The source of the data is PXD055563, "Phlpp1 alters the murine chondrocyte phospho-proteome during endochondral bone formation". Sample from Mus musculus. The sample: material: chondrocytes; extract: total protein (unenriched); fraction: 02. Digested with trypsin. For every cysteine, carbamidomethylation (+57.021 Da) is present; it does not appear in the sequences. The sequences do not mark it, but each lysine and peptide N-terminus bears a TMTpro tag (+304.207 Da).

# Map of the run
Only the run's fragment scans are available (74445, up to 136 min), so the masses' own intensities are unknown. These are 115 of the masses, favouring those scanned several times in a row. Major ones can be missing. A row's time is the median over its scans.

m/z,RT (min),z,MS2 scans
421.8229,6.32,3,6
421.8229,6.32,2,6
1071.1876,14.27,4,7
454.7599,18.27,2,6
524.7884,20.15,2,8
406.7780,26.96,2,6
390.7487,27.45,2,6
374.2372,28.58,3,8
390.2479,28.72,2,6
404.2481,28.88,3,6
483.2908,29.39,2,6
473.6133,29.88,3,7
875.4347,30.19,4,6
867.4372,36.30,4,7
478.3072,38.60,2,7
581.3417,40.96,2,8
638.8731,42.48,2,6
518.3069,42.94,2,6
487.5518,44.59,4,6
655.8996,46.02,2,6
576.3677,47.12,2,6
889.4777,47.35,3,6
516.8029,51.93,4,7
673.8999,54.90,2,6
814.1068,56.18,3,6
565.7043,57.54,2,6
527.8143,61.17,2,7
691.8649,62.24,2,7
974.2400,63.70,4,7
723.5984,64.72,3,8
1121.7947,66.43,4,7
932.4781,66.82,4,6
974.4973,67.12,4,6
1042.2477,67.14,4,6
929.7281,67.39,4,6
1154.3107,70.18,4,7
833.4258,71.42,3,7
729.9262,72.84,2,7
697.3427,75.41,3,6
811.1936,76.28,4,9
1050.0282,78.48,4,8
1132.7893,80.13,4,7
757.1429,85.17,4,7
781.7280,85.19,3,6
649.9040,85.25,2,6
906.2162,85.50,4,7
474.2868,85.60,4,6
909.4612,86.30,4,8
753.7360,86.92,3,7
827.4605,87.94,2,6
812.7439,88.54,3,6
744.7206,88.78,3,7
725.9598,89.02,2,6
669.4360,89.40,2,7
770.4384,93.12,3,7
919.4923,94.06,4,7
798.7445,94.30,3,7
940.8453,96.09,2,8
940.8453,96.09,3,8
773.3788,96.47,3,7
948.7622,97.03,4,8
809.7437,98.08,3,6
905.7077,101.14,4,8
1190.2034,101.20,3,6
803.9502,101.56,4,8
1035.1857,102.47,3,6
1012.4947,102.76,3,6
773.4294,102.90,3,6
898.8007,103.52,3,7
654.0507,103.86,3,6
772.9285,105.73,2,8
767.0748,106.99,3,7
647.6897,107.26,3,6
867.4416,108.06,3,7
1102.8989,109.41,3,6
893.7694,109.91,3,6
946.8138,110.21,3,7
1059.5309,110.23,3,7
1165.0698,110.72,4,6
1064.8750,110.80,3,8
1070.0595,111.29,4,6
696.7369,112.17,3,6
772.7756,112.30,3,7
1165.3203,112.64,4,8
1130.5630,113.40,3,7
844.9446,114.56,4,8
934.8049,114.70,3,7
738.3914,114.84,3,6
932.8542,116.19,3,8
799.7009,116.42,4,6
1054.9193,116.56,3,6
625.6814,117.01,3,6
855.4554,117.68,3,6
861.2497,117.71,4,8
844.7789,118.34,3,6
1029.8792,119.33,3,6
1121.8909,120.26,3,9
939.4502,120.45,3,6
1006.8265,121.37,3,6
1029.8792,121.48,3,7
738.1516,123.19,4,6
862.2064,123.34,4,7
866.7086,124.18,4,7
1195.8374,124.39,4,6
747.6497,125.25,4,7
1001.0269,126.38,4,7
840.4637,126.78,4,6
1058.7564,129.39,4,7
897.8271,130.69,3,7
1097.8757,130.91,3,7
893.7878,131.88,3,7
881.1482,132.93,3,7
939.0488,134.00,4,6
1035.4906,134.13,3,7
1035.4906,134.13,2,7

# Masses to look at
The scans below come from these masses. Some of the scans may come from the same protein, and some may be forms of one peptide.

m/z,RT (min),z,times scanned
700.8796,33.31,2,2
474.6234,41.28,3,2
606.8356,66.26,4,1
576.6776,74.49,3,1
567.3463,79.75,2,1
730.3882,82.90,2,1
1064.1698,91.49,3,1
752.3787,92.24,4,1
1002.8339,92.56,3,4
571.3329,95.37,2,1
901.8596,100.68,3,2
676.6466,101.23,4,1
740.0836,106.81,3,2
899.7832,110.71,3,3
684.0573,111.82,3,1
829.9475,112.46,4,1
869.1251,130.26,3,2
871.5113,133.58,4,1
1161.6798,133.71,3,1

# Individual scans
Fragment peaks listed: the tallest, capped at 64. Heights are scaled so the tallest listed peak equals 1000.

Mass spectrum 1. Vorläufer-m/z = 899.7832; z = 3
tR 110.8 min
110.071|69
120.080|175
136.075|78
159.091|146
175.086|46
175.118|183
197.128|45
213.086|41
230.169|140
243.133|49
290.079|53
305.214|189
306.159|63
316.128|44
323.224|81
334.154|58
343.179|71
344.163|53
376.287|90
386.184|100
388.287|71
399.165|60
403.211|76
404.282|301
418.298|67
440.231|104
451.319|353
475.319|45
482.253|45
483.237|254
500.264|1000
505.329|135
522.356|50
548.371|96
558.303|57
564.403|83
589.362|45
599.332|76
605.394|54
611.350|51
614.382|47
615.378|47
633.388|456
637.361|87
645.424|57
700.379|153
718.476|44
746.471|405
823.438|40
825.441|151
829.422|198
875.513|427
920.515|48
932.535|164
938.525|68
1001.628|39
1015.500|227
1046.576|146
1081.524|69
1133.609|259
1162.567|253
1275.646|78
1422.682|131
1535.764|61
Interpretation: VTQLEGNSCEIFWETVPPMR
Reliability: 0.99
Ions assigned:
120.080 immonium F
159.091 immonium W
175.118 y1
197.128 internal-VP
243.133 internal-LE
290.079 internal-CE
305.214 cleaved tag
306.159 y2
316.128 internal-WE
334.154 internal-FW
376.287 a1
386.184 y3-NH3
403.211 y3
404.282 b1
482.253 y4-H2O
483.237 y4-NH3
500.264 y4
505.329 b2
599.332 y5
605.394 a3
615.378 b3-H2O
633.388 b3
700.379 y6
718.476 a4
746.471 b4
829.422 y7
875.513 b5
932.535 b6
1015.500 y8
1046.576 b7
1133.609 b8
1162.567 y9
1275.646 y10
1422.682 b10
1535.764 b11

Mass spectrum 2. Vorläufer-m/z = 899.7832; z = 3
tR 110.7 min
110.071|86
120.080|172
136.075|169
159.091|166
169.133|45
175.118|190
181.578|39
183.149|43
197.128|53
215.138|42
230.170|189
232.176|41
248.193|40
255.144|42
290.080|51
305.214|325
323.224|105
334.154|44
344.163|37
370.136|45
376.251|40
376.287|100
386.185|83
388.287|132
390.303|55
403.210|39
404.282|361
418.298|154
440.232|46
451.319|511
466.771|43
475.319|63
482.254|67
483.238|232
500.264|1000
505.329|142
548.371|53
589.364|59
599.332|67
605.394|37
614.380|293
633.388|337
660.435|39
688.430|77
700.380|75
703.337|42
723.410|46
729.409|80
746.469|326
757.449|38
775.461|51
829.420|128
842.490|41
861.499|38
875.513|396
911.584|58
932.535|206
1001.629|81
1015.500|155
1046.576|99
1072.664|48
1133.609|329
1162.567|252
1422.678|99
Same precursor as scan 1 and at about the same time. The peaks in common include scan 1's y1, y3, y4, y5, y6, y7, y8 and y9.
Interpretation: VTQLEGNSCEIFWETVPPMR
Reliability: 0.99
Ions assigned:
120.080 immonium F
159.091 immonium W
169.133 internal-VP-CO
175.118 y1
197.128 internal-VP
290.080 internal-CE
305.214 cleaved tag
334.154 internal-FW
376.287 a1
386.185 y3-NH3
403.210 y3
404.282 b1
482.254 y4-H2O
483.238 y4-NH3
500.264 y4
505.329 b2
599.332 y5
605.394 a3
633.388 b3
700.380 y6
746.469 b4
829.420 y7
875.513 b5
932.535 b6
1015.500 y8
1046.576 b7
1133.609 b8
1162.567 y9
1422.678 b10

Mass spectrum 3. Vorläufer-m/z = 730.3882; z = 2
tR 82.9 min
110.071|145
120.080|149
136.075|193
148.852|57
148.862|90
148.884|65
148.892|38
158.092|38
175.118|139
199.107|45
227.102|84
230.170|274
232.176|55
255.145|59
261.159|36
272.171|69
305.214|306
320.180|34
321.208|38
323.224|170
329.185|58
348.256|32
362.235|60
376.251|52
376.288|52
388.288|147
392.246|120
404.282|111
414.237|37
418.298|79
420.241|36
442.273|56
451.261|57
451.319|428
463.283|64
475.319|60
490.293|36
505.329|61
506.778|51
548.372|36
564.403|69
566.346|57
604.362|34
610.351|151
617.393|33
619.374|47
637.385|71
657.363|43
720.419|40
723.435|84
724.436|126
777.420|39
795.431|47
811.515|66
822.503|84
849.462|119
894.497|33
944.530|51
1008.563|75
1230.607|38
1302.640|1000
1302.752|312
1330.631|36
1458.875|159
Interpretation: ANFASVMYPR
Reliability: 0.90
Ions assigned:
120.080 immonium F
136.075 immonium Y
158.092 y1-NH3
175.118 y1
255.145 y2-NH3
272.171 y2
305.214 cleaved tag
348.256 a1
376.251 b1
490.293 b2
777.420 b5-H2O
795.431 b5
894.497 b6

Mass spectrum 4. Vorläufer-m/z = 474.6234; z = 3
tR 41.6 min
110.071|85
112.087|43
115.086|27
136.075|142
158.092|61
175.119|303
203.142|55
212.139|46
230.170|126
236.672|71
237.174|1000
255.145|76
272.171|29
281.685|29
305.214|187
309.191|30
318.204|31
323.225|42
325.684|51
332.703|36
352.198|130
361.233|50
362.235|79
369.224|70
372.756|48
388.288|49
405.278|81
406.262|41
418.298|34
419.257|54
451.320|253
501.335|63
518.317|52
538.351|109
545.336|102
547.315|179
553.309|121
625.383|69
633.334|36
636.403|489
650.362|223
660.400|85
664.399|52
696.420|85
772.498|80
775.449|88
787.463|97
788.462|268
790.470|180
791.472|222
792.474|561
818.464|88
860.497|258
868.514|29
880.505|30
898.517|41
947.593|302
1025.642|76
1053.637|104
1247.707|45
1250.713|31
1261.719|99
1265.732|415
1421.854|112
Interpretation: TRPLPPSPPR
Reliability: 0.99
Ions assigned:
112.087 immonium R-NH3
158.092 y1-NH3
175.119 y1
255.145 y2-NH3
272.171 y2
281.685 b2(2+)
305.214 cleaved tag
325.684 y6(2+)
352.198 y3-NH3
369.224 y3
406.262 b1
518.317 b7-H2O(2+)
545.336 b2-NH3
553.309 y5
633.334 y6-NH3
650.362 y6
772.498 b4
860.497 y8
1025.642 a7
1053.637 b7
1421.854 precursor

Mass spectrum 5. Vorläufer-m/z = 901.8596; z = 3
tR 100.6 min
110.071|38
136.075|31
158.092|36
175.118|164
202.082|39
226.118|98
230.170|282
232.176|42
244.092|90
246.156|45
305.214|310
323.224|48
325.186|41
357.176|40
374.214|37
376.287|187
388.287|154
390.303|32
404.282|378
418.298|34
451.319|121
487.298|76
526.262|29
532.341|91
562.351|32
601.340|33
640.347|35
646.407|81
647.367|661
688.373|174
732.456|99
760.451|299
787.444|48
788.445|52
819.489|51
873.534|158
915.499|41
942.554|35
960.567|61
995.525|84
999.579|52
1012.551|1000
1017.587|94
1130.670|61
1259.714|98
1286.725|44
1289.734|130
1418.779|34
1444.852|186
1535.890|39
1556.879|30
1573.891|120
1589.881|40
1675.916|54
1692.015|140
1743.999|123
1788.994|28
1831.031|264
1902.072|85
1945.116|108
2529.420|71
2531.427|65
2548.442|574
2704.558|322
Interpretation: VQDILSGIEKPQVSNIQAR
Reliability: 0.99
Ions assigned:
158.092 y1-NH3
175.118 y1
202.082 internal-SN
226.118 internal-PQ
244.092 internal-QD
246.156 y2
305.214 cleaved tag
325.186 internal-PQV
357.176 internal-QDI
374.214 y3
376.287 a1
404.282 b1
487.298 y4
526.262 internal-PQVSN
532.341 b2
562.351 internal-EK
601.340 y5
647.367 b3
688.373 y6
732.456 a4
760.451 b4
787.444 y7
873.534 b5
915.499 y8
942.554 b6-H2O
960.567 b6
995.525 y9-NH3
999.579 b7-H2O
1012.551 y9
1017.587 b7
1130.670 b8
1259.714 b9
1444.852 y10
1556.879 y11-NH3
1573.891 y11
1692.015 b10
1743.999 y13
1831.031 y14

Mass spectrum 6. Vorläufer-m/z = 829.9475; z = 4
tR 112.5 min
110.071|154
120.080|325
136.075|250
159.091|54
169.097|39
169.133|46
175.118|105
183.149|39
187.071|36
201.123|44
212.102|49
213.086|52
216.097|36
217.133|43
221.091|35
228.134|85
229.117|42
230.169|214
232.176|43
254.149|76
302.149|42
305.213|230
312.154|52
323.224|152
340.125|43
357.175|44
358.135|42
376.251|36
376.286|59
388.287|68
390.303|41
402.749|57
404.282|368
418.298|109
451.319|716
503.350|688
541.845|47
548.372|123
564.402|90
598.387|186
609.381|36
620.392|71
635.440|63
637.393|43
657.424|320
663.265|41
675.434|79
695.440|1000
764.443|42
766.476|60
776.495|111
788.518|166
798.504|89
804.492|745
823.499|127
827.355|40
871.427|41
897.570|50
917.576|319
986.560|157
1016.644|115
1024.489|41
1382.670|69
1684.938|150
Interpretation: VVPGFIVQGGDPTGTGTGGESIYGAPFK
Reliability: 0.90
Ions assigned:
120.080 immonium F
136.075 immonium Y
169.097 internal-AP
187.071 internal-GE
201.123 internal-SI
213.086 internal-DP
216.097 internal-GTG
221.091 internal-YG
228.134 internal-VQ
254.149 internal-VPG
302.149 internal-PGF
305.213 cleaved tag
357.175 internal-PTGT
358.135 internal-QGGD
376.286 a1
404.282 b1
451.319 y1
503.350 b2
598.387 y2
657.424 b4
695.440 y3
766.476 y4
776.495 a5
804.492 b5
823.499 y5
917.576 b6
986.560 y6
1016.644 b7

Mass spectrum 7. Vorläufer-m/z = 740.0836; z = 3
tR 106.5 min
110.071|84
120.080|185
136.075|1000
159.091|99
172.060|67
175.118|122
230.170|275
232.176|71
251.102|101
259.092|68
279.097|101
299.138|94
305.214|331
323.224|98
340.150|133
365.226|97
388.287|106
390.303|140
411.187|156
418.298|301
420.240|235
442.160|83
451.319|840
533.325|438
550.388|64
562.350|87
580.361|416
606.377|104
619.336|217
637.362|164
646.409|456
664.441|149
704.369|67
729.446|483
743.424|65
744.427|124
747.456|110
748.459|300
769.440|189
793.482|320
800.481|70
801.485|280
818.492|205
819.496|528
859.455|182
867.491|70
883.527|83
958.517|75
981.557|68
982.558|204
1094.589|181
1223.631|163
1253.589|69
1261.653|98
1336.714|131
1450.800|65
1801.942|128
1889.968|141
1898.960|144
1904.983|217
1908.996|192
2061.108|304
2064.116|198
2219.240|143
Interpretation: ITSYLLEWDEGKR
Reliability: 0.99
Ions assigned:
136.075 immonium Y
159.091 immonium W
175.118 y1
305.214 cleaved tag
390.303 a1
418.298 b1
606.377 b3
664.441 y3
769.440 b4
793.482 y4
1094.589 y6
1223.631 y7
1336.714 y8
Probable second peptide in the scan: DLLTAYYDVDYEK (3+), giving y1 451.319, b2 533.325, y2 580.361, b3 646.409, y3 743.424, b4 747.456, b5 818.492, b6 981.557

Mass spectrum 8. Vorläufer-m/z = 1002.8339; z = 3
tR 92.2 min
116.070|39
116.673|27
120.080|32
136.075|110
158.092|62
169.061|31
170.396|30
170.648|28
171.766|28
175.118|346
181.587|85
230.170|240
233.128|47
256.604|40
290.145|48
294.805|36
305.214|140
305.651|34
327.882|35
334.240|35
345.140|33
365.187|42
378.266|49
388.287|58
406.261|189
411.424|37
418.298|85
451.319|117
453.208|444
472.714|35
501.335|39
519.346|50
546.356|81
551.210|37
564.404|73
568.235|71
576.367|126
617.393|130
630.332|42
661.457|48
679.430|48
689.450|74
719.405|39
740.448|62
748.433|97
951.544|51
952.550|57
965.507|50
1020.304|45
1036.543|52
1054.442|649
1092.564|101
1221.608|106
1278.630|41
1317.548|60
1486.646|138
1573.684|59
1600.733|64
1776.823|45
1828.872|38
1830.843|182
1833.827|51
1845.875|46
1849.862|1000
Interpretation: IQAMSEAGEGPYSETYTFSTTK
Reliability: 0.90
Ions assigned:
120.080 immonium F
136.075 immonium Y
305.214 cleaved tag
418.298 b1
451.319 y1
546.356 b2
617.393 b3
740.448 y4
748.433 b4
1092.564 b8
1221.608 b9
1278.630 b10

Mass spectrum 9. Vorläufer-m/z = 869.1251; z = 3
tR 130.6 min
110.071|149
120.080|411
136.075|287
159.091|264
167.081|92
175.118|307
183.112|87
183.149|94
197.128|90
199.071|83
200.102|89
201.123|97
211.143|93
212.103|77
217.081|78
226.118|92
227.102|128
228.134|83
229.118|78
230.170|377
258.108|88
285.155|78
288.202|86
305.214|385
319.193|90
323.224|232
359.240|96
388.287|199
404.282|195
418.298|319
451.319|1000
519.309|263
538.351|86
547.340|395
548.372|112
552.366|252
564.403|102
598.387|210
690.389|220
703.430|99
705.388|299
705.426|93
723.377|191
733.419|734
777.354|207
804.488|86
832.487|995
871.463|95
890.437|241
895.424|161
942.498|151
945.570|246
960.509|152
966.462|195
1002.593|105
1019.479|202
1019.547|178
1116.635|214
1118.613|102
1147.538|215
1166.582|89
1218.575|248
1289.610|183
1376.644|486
Interpretation: LEWVLGNISAAQELCEEALR
Reliability: 0.99
Ions assigned:
159.091 immonium W
175.118 y1
183.112 internal-IS-H2O
200.102 internal-AQ
201.123 internal-IS
228.134 internal-NI
258.108 internal-QE
285.155 internal-LGN
288.202 y2
305.214 cleaved tag
359.240 y3
418.298 b1
547.340 b2
705.426 a3
733.419 b3
777.354 y6
804.488 a4
832.487 b4
890.437 y7
945.570 b5
1002.593 b6
1019.479 y8
1116.635 b7
1147.538 y9
1218.575 y10
1289.610 y11
1376.644 y12

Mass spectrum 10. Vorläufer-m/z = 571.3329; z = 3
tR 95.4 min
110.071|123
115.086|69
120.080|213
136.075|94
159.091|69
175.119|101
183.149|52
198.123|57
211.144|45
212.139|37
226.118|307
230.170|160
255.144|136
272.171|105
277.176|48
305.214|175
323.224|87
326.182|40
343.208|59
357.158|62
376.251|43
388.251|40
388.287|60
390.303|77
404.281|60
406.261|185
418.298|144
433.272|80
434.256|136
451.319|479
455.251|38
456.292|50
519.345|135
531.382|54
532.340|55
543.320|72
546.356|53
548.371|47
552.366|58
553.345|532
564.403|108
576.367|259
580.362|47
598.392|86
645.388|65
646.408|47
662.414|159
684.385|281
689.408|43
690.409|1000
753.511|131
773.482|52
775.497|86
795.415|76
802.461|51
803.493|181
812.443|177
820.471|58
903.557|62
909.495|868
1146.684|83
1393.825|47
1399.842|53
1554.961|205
Interpretation: TLGNIPQMPLAPR
Reliability: 0.99
Ions assigned:
175.119 y1
183.149 internal-IP-CO
198.123 internal-PQ-CO
211.144 internal-IP
226.118 internal-PQ
255.144 y2-NH3
272.171 y2
277.176 y5(2+)
305.214 cleaved tag
326.182 y3-NH3
343.208 y3
357.158 internal-PQM
406.261 b1
455.251 y8(2+)
456.292 y4
519.345 b2
548.371 a3
553.345 y5
576.367 b3
662.414 a4
684.385 y6
690.409 b4
775.497 a5
795.415 y7-NH3
803.493 b5
812.443 y7
909.495 y8

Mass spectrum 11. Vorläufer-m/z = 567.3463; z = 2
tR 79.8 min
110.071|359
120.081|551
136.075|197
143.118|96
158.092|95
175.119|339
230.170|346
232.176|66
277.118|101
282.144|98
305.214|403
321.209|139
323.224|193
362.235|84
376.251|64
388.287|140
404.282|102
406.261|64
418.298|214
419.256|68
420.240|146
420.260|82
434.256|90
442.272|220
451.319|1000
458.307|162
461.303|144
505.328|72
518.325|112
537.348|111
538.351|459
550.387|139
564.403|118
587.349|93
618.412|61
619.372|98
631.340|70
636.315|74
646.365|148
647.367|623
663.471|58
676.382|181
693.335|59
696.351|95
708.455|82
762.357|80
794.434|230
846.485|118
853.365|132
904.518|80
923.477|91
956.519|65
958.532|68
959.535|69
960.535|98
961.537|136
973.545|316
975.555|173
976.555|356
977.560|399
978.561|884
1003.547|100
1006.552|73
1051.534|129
Interpretation: LEELGIR
Reliability: 0.85
Other candidates: LEEIGLR (0.05)
The sequence fits with Ile and with Leu.
Ions assigned (best match):
158.092 y1-NH3
175.119 y1
305.214 cleaved tag
418.298 b1
458.307 y4
587.349 y5
676.382 b3
846.485 b5

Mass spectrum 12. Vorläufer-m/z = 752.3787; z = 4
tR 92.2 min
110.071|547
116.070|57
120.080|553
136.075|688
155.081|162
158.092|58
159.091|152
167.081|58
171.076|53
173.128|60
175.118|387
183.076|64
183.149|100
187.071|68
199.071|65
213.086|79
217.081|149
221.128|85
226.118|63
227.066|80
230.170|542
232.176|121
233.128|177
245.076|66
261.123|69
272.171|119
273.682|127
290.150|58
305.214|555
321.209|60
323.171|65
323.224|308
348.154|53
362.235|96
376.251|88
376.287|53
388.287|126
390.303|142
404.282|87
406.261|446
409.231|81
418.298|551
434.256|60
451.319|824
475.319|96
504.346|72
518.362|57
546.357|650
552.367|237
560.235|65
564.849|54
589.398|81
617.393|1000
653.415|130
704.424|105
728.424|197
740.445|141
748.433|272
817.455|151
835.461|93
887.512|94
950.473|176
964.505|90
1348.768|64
Same neutral mass as scan 8, at another charge and at about the same time. Shared peaks include scan 8's b1, b2, b3, b4, y1 and y4.
Interpretation: IQAMSEAGEGPYSETYTFSTTK
Reliability: 0.99
Ions assigned:
120.080 immonium F
136.075 immonium Y
155.081 internal-GP
187.071 internal-GE
199.071 internal-SE-H2O
217.081 internal-SE
233.128 internal-PY-CO
261.123 internal-PY
305.214 cleaved tag
348.154 internal-PYS
390.303 a1
418.298 b1
451.319 y1
518.362 a2
546.357 b2
552.367 y2
589.398 a3
617.393 b3
653.415 y3
740.445 y4
748.433 b4
817.455 b5-H2O
835.461 b5
887.512 y5
964.505 b6

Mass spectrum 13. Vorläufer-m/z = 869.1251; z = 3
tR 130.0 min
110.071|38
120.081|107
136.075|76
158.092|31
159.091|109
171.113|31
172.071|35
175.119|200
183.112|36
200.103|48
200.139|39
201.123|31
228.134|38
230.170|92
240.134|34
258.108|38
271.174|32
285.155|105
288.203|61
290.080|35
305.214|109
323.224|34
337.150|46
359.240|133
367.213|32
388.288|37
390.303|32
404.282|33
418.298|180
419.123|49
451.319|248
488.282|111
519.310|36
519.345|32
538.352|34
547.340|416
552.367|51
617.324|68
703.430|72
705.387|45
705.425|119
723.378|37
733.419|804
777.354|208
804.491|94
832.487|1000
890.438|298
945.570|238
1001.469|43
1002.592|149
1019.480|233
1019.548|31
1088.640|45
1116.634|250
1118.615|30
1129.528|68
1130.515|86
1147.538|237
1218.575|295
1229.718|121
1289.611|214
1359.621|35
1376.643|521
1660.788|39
The same precursor as scan 9. The peaks in common include that scan's y3, y6, y7, y8, y9, y10, y11 and y12.
Interpretation: LEWVLGNISAAQELCEEALR
Reliability: 0.99
Ions assigned:
158.092 y1-NH3
159.091 immonium W
171.113 internal-LG
172.071 internal-GN
175.119 y1
183.112 internal-IS-H2O
200.103 internal-AQ
200.139 internal-NI-CO
201.123 internal-IS
228.134 internal-NI
258.108 internal-QE
271.174 y2-NH3
285.155 internal-LGN
288.203 y2
290.080 internal-CE
305.214 cleaved tag
359.240 y3
390.303 a1
418.298 b1
419.123 internal-CEE
488.282 y4
519.345 a2
547.340 b2
617.324 y5
705.425 a3
733.419 b3
777.354 y6
804.491 a4
832.487 b4
890.438 y7
945.570 b5
1001.469 y8-H2O
1002.592 b6
1019.480 y8
1088.640 a7
1116.634 b7
1129.528 y9-H2O
1130.515 y9-NH3
1147.538 y9
1218.575 y10
1229.718 b8
1289.611 y11
1359.621 y12-NH3
1376.643 y12
1660.788 y15

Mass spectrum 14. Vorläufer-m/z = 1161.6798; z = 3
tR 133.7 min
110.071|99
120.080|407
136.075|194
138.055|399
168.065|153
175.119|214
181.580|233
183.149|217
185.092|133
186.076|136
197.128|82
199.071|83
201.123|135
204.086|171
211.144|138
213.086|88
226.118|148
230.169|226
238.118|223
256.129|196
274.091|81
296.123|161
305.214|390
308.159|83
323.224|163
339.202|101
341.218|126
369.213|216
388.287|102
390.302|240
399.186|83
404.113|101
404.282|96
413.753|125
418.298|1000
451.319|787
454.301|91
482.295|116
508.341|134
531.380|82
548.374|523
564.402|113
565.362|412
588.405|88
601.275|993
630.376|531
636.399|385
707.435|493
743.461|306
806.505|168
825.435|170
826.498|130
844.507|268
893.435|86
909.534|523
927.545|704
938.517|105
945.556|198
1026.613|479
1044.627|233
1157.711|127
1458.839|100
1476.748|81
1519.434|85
Interpretation: LPDLTTVISVDAPLPGTLLLDDIVAAGGK
Reliability: 0.99
Ions assigned:
183.149 internal-PL-CO
185.092 internal-PD-CO
201.123 internal-TV
211.144 internal-PL
213.086 internal-PD
238.118 internal-PGT-H2O
256.129 internal-PGT
305.214 cleaved tag
369.213 internal-LPGT
390.302 a1
418.298 b1
451.319 y1
482.295 internal-PGTLL
508.341 y2
565.362 y3
630.376 b3
636.399 y4
707.435 y5
743.461 b4
806.505 y6
826.498 b5-H2O
844.507 b5
927.545 b6-H2O
945.556 b6
1026.613 b7-H2O
1044.627 b7
1157.711 b8
1458.839 b11

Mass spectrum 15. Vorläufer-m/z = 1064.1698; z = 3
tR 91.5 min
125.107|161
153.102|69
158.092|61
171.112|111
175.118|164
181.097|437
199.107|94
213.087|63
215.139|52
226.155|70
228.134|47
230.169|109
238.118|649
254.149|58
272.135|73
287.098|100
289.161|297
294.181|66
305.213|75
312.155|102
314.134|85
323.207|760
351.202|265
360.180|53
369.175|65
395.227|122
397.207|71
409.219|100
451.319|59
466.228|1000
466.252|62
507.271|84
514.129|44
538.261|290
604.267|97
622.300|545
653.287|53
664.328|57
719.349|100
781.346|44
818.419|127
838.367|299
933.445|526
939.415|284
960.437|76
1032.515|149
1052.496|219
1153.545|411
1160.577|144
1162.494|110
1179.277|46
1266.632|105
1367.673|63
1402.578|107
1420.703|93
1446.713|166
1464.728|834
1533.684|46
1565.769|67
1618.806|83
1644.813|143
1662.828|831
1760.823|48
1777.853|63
Interpretation: SDDPVDVQVN(+0.98)GNLIQESDNLEAEDNR
Reliability: 0.75
Other candidates: SDDPVDVQVNGN(+0.98)LIQESDNLEAEDNR (0.10)
Same sequence; the site is what is uncertain.
Ions assigned (best match):
158.092 y1-NH3
175.118 y1
272.135 y2-NH3
287.098 internal-N(+0.98)GN
289.161 y2
305.213 cleaved tag
312.155 internal-DPV
507.271 b2
604.267 y5
622.300 b3
719.349 b4
818.419 b5
933.445 b6
960.437 y8
1032.515 b7
1160.577 b8
1162.494 y10
1402.578 y12-NH3

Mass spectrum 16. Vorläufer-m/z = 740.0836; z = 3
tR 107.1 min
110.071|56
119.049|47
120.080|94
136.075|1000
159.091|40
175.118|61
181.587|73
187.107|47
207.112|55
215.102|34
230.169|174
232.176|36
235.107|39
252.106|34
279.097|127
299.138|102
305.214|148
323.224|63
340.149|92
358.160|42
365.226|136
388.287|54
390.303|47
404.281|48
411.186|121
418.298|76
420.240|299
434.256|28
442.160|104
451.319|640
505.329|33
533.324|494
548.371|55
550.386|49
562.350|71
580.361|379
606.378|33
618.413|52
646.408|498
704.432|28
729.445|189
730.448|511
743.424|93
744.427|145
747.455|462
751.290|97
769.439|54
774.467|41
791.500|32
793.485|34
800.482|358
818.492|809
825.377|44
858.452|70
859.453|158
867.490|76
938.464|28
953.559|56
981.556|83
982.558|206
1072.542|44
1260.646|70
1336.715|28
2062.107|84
Same precursor as scan 7. The peaks in common include scan 7's b1, b3, b4, y1, y4 and y8.
Interpretation: ITSYLLEWDEGKR
Reliability: 0.65
Ions assigned:
136.075 immonium Y
159.091 immonium W
175.118 y1
305.214 cleaved tag
390.303 a1
418.298 b1
606.378 b3
769.439 b4
793.485 y4
1336.715 y8
Probable second peptide in the scan: DLLTAYYDVDYEK (3+), giving y1 451.319, b2 533.324, y2 580.361, b3 646.408, y3 743.424, b4 747.455, b5 818.492, y4 858.452, b6 981.556, y6 1072.542

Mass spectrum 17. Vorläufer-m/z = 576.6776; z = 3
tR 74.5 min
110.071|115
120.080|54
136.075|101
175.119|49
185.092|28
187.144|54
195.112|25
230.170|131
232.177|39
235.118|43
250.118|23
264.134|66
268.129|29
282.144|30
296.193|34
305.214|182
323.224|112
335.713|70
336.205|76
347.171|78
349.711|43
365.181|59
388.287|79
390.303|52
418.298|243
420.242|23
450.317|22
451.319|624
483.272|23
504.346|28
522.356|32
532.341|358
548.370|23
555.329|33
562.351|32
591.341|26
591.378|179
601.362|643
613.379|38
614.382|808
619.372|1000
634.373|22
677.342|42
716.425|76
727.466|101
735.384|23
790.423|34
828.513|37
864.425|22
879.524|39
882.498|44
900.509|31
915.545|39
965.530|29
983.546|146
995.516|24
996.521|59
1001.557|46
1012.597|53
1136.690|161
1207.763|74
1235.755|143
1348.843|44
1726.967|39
Interpretation: LNSPPSTIYK
Reliability: 0.99
Ions assigned:
136.075 immonium Y
185.092 internal-SP
195.112 internal-PP
264.134 internal-SPP-H2O
282.144 internal-SPP
305.214 cleaved tag
390.303 a1
418.298 b1
451.319 y1
504.346 a2
532.341 b2
555.329 y7(2+)
591.378 a3
601.362 b3-H2O
614.382 y2
619.372 b3
716.425 b4
727.466 y3
828.513 y4
882.498 b6-H2O
900.509 b6
915.545 y5
983.546 b7-H2O
1001.557 b7
1012.597 y6

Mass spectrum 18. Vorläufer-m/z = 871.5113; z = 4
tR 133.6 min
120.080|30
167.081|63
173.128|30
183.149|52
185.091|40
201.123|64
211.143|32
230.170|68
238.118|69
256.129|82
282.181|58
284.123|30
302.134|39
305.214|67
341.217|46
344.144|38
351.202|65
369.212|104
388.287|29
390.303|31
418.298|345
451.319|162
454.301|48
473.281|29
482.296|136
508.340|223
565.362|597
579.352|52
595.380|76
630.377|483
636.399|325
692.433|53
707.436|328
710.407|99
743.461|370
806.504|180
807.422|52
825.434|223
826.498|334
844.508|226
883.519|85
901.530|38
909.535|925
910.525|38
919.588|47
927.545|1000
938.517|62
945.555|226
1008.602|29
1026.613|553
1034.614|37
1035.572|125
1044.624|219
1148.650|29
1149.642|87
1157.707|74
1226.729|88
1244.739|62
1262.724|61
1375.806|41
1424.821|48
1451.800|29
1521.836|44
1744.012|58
The same neutral mass as scan 14, at another charge and at about the same time. Shared peaks include scan 14's b7, b8, y1, y2, y3, y4, y5 and y6.
Interpretation: LPDLTTVISVDAPLPGTLLLDDIVAAGGK
Reliability: 0.99
Ions assigned:
173.128 internal-TV-CO
183.149 internal-PL-CO
201.123 internal-TV
211.143 internal-PL
238.118 internal-PGT-H2O
256.129 internal-PGT
282.181 internal-APL
284.123 internal-DAP
302.134 internal-SVD
305.214 cleaved tag
344.144 internal-LDD
369.212 internal-LPGT
390.303 a1
418.298 b1
451.319 y1
482.296 internal-PGTLL
508.340 y2
565.362 y3
579.352 internal-PLPGTL
595.380 internal-PGTLLL
630.377 b3
636.399 y4
707.436 y5
743.461 b4
806.504 y6
826.498 b5-H2O
844.508 b5
919.588 y7
927.545 b6-H2O
945.555 b6
1026.613 b7-H2O
1034.614 y8
1044.624 b7
1149.642 y9
1157.707 b8
1226.729 b9-H2O
1244.739 b9
1262.724 y10
1375.806 y11
1744.012 y15

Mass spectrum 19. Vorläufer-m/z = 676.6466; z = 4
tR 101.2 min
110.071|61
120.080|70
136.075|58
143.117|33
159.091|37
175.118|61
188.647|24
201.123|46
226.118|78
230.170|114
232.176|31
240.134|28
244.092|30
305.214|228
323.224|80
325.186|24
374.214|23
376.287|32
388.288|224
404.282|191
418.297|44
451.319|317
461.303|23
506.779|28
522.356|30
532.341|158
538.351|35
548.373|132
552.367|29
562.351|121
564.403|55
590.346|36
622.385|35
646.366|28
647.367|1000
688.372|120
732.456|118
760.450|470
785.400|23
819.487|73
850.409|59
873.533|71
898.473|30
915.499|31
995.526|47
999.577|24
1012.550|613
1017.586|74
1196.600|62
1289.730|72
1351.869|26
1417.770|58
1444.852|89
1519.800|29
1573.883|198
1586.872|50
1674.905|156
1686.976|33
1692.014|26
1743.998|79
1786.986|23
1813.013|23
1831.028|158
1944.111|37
The same neutral mass as scan 5, in a different charge state. Recurring here: scan 5's y3, y6, y8, y9, y10, y11, y13 and y14.
Interpretation: VQDILSGIEKPQVSNIQAR
Reliability: 0.99
Ions assigned:
175.118 y1
201.123 internal-LS
226.118 internal-PQ
244.092 internal-QD
305.214 cleaved tag
325.186 internal-PQV
374.214 y3
376.287 a1
404.282 b1
506.779 y9(2+)
532.341 b2
562.351 internal-EK
647.367 b3
688.372 y6
732.456 a4
760.450 b4
873.533 b5
898.473 y8-NH3
915.499 y8
995.526 y9-NH3
999.577 b7-H2O
1012.550 y9
1017.586 b7
1444.852 y10
1573.883 y11
1686.976 y12
1692.014 b10
1743.998 y13
1813.013 y14-H2O
1831.028 y14
1944.111 y15

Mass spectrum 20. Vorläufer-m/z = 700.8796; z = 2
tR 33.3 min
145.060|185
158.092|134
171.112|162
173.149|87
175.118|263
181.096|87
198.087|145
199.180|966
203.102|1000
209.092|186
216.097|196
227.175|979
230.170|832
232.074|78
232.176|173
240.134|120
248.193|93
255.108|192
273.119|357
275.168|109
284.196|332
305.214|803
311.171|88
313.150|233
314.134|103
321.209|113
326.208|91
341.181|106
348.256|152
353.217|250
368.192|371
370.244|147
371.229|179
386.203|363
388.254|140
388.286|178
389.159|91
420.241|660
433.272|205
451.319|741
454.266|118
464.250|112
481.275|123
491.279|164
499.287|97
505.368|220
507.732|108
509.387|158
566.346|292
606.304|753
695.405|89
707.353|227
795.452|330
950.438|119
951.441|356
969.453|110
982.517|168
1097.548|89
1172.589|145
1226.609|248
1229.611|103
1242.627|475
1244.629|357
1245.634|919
Interpretation: DADTQDK
Reliability: 0.99
Ions assigned:
305.214 cleaved tag
420.241 b1
451.319 y1
491.279 b2
566.346 y2
606.304 b3
707.353 b4
795.452 y4
950.438 b6

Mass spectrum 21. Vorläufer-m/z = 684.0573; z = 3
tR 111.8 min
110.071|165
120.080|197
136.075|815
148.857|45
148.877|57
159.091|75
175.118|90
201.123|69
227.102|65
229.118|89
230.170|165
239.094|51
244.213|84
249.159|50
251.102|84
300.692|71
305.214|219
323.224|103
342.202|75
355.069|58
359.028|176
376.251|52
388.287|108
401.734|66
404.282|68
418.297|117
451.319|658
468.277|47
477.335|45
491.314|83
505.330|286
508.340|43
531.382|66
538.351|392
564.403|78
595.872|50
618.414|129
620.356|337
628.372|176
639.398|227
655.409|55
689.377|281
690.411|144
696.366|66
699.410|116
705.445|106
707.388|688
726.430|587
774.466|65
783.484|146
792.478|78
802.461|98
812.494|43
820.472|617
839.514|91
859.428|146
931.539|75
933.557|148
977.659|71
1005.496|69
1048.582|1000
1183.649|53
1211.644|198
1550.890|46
Interpretation: SIN(+0.98)SILDYISTSK
Reliability: 0.99
Ions assigned:
136.075 immonium Y
201.123 internal-SI
229.118 internal-IN(+0.98)
305.214 cleaved tag
342.202 internal-ILD
451.319 y1
477.335 a2
505.330 b2
538.351 y2
620.356 b3
639.398 y3
689.377 b4-H2O
707.388 b4
726.430 y4
792.478 a5
802.461 b5-H2O
820.472 b5
839.514 y5
933.557 b6
1048.582 b7
1183.649 a8
1211.644 b8

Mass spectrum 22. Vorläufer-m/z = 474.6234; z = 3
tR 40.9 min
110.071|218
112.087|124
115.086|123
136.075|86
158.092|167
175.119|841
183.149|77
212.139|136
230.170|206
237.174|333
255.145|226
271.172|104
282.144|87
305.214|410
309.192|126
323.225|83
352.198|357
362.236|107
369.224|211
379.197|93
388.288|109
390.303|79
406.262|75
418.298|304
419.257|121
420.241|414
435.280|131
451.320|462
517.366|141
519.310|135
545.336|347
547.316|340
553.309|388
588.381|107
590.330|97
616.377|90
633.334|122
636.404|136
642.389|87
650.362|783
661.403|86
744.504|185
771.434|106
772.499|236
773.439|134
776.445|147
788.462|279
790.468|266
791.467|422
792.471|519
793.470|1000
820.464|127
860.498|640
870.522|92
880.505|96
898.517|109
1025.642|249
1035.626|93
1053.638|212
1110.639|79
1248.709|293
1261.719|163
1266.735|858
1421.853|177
Same precursor as scan 4. Shared peaks include scan 4's b1, b4, b7, y1, y3, y5, y6 and y8.
Interpretation: TRPLPPSPPR
Reliability: 0.99
Ions assigned:
112.087 immonium R-NH3
158.092 y1-NH3
175.119 y1
255.145 y2-NH3
282.144 internal-PPS
305.214 cleaved tag
352.198 y3-NH3
369.224 y3
379.197 internal-PPSP
406.262 b1
435.280 b5(2+)
545.336 b2-NH3
553.309 y5
633.334 y6-NH3
642.389 b3-NH3
650.362 y6
744.504 a4
772.499 b4
860.498 y8
1025.642 a7
1035.626 b7-H2O
1053.638 b7
1421.853 precursor

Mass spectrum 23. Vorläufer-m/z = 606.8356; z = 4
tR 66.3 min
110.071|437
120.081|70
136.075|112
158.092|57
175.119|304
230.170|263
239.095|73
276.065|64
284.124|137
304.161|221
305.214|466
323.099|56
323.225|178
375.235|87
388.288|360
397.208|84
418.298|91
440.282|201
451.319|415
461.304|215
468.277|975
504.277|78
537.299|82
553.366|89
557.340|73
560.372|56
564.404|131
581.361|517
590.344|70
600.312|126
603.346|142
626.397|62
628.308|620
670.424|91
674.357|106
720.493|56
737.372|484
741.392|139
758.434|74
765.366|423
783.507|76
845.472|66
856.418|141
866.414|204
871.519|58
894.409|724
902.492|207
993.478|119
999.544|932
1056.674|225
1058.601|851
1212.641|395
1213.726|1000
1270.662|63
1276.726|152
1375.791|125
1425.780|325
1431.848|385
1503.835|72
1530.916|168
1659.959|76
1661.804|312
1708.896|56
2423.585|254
Interpretation: YCHEVKPGEIVEISR
Reliability: 0.99
Ions assigned:
110.071 immonium H
136.075 immonium Y
158.092 y1-NH3
175.119 y1
284.124 internal-PGE
305.214 cleaved tag
375.235 y3
397.208 internal-PGEI
440.282 a1
468.277 b1
504.277 y4
600.312 a2
603.346 y5
628.308 b2
737.372 a3
765.366 b3
845.472 y7
866.414 a4
894.409 b4
902.492 y8
993.478 b5
999.544 y9
1425.780 b6
1431.848 y10
1530.916 y11
1659.959 y12
1708.896 b9

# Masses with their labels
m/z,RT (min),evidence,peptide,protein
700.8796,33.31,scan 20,DADTQDK,Gne
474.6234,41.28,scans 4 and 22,TRPLPPSPPR,Fndc3b
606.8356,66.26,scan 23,YCHEVKPGEIVEISR,Ppat
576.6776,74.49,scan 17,LNSPPSTIYK,Fndc3b
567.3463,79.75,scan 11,LEELGIR,Ppat (or a close relative)
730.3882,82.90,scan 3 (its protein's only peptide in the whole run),ANFASVMYPR,Dse (rests on one peptide)
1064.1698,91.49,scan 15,SDDPVDVQVN(+0.98)GNLIQESDNLEAEDNR (site uncertain),Slc30a1
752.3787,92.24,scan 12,IQAMSEAGEGPYSETYTFSTTK,Fndc3b
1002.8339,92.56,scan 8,IQAMSEAGEGPYSETYTFSTTK,Fndc3b
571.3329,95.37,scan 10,TLGNIPQMPLAPR,Fndc3b
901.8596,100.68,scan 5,VQDILSGIEKPQVSNIQAR,Fndc3b
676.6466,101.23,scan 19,VQDILSGIEKPQVSNIQAR,Fndc3b
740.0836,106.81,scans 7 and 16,ITSYLLEWDEGKR,Fndc3b
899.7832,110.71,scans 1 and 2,VTQLEGNSCEIFWETVPPMR,Fndc3b
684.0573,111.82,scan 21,SIN(+0.98)SILDYISTSK,Cops2
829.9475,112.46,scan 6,VVPGFIVQGGDPTGTGTGGESIYGAPFK,Cwc27
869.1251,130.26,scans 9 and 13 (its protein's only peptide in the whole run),LEWVLGNISAAQELCEEALR,Prpf6 (rests on one peptide)
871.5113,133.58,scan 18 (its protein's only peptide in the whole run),LPDLTTVISVDAPLPGTLLLDDIVAAGGK,Acsf2 (rests on one peptide)
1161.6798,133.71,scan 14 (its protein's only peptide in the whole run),LPDLTTVISVDAPLPGTLLLDDIVAAGGK,Acsf2 (rests on one peptide)

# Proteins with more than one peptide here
- Scans 1, 2, 4, 5, 7, 8, 10, 12, 17, 19 and 22: 7 peptides of Fibronectin type III domain-containing protein 3B (Fndc3b, Q6NWW9). These scans cover residues 206-215, 275-293, 412-424, 473-485, 957-966, 1033-1054 and 1065-1084 of its 1207 residues. Scan 16 may belong here too.
- Scans 11 and 23: 2 peptides of Amidophosphoribosyltransferase (Ppat, Q8CIH9). These scans cover residues 3-9 and 246-260 of its 517 residues. 1 of the peptides could also come from a close relative.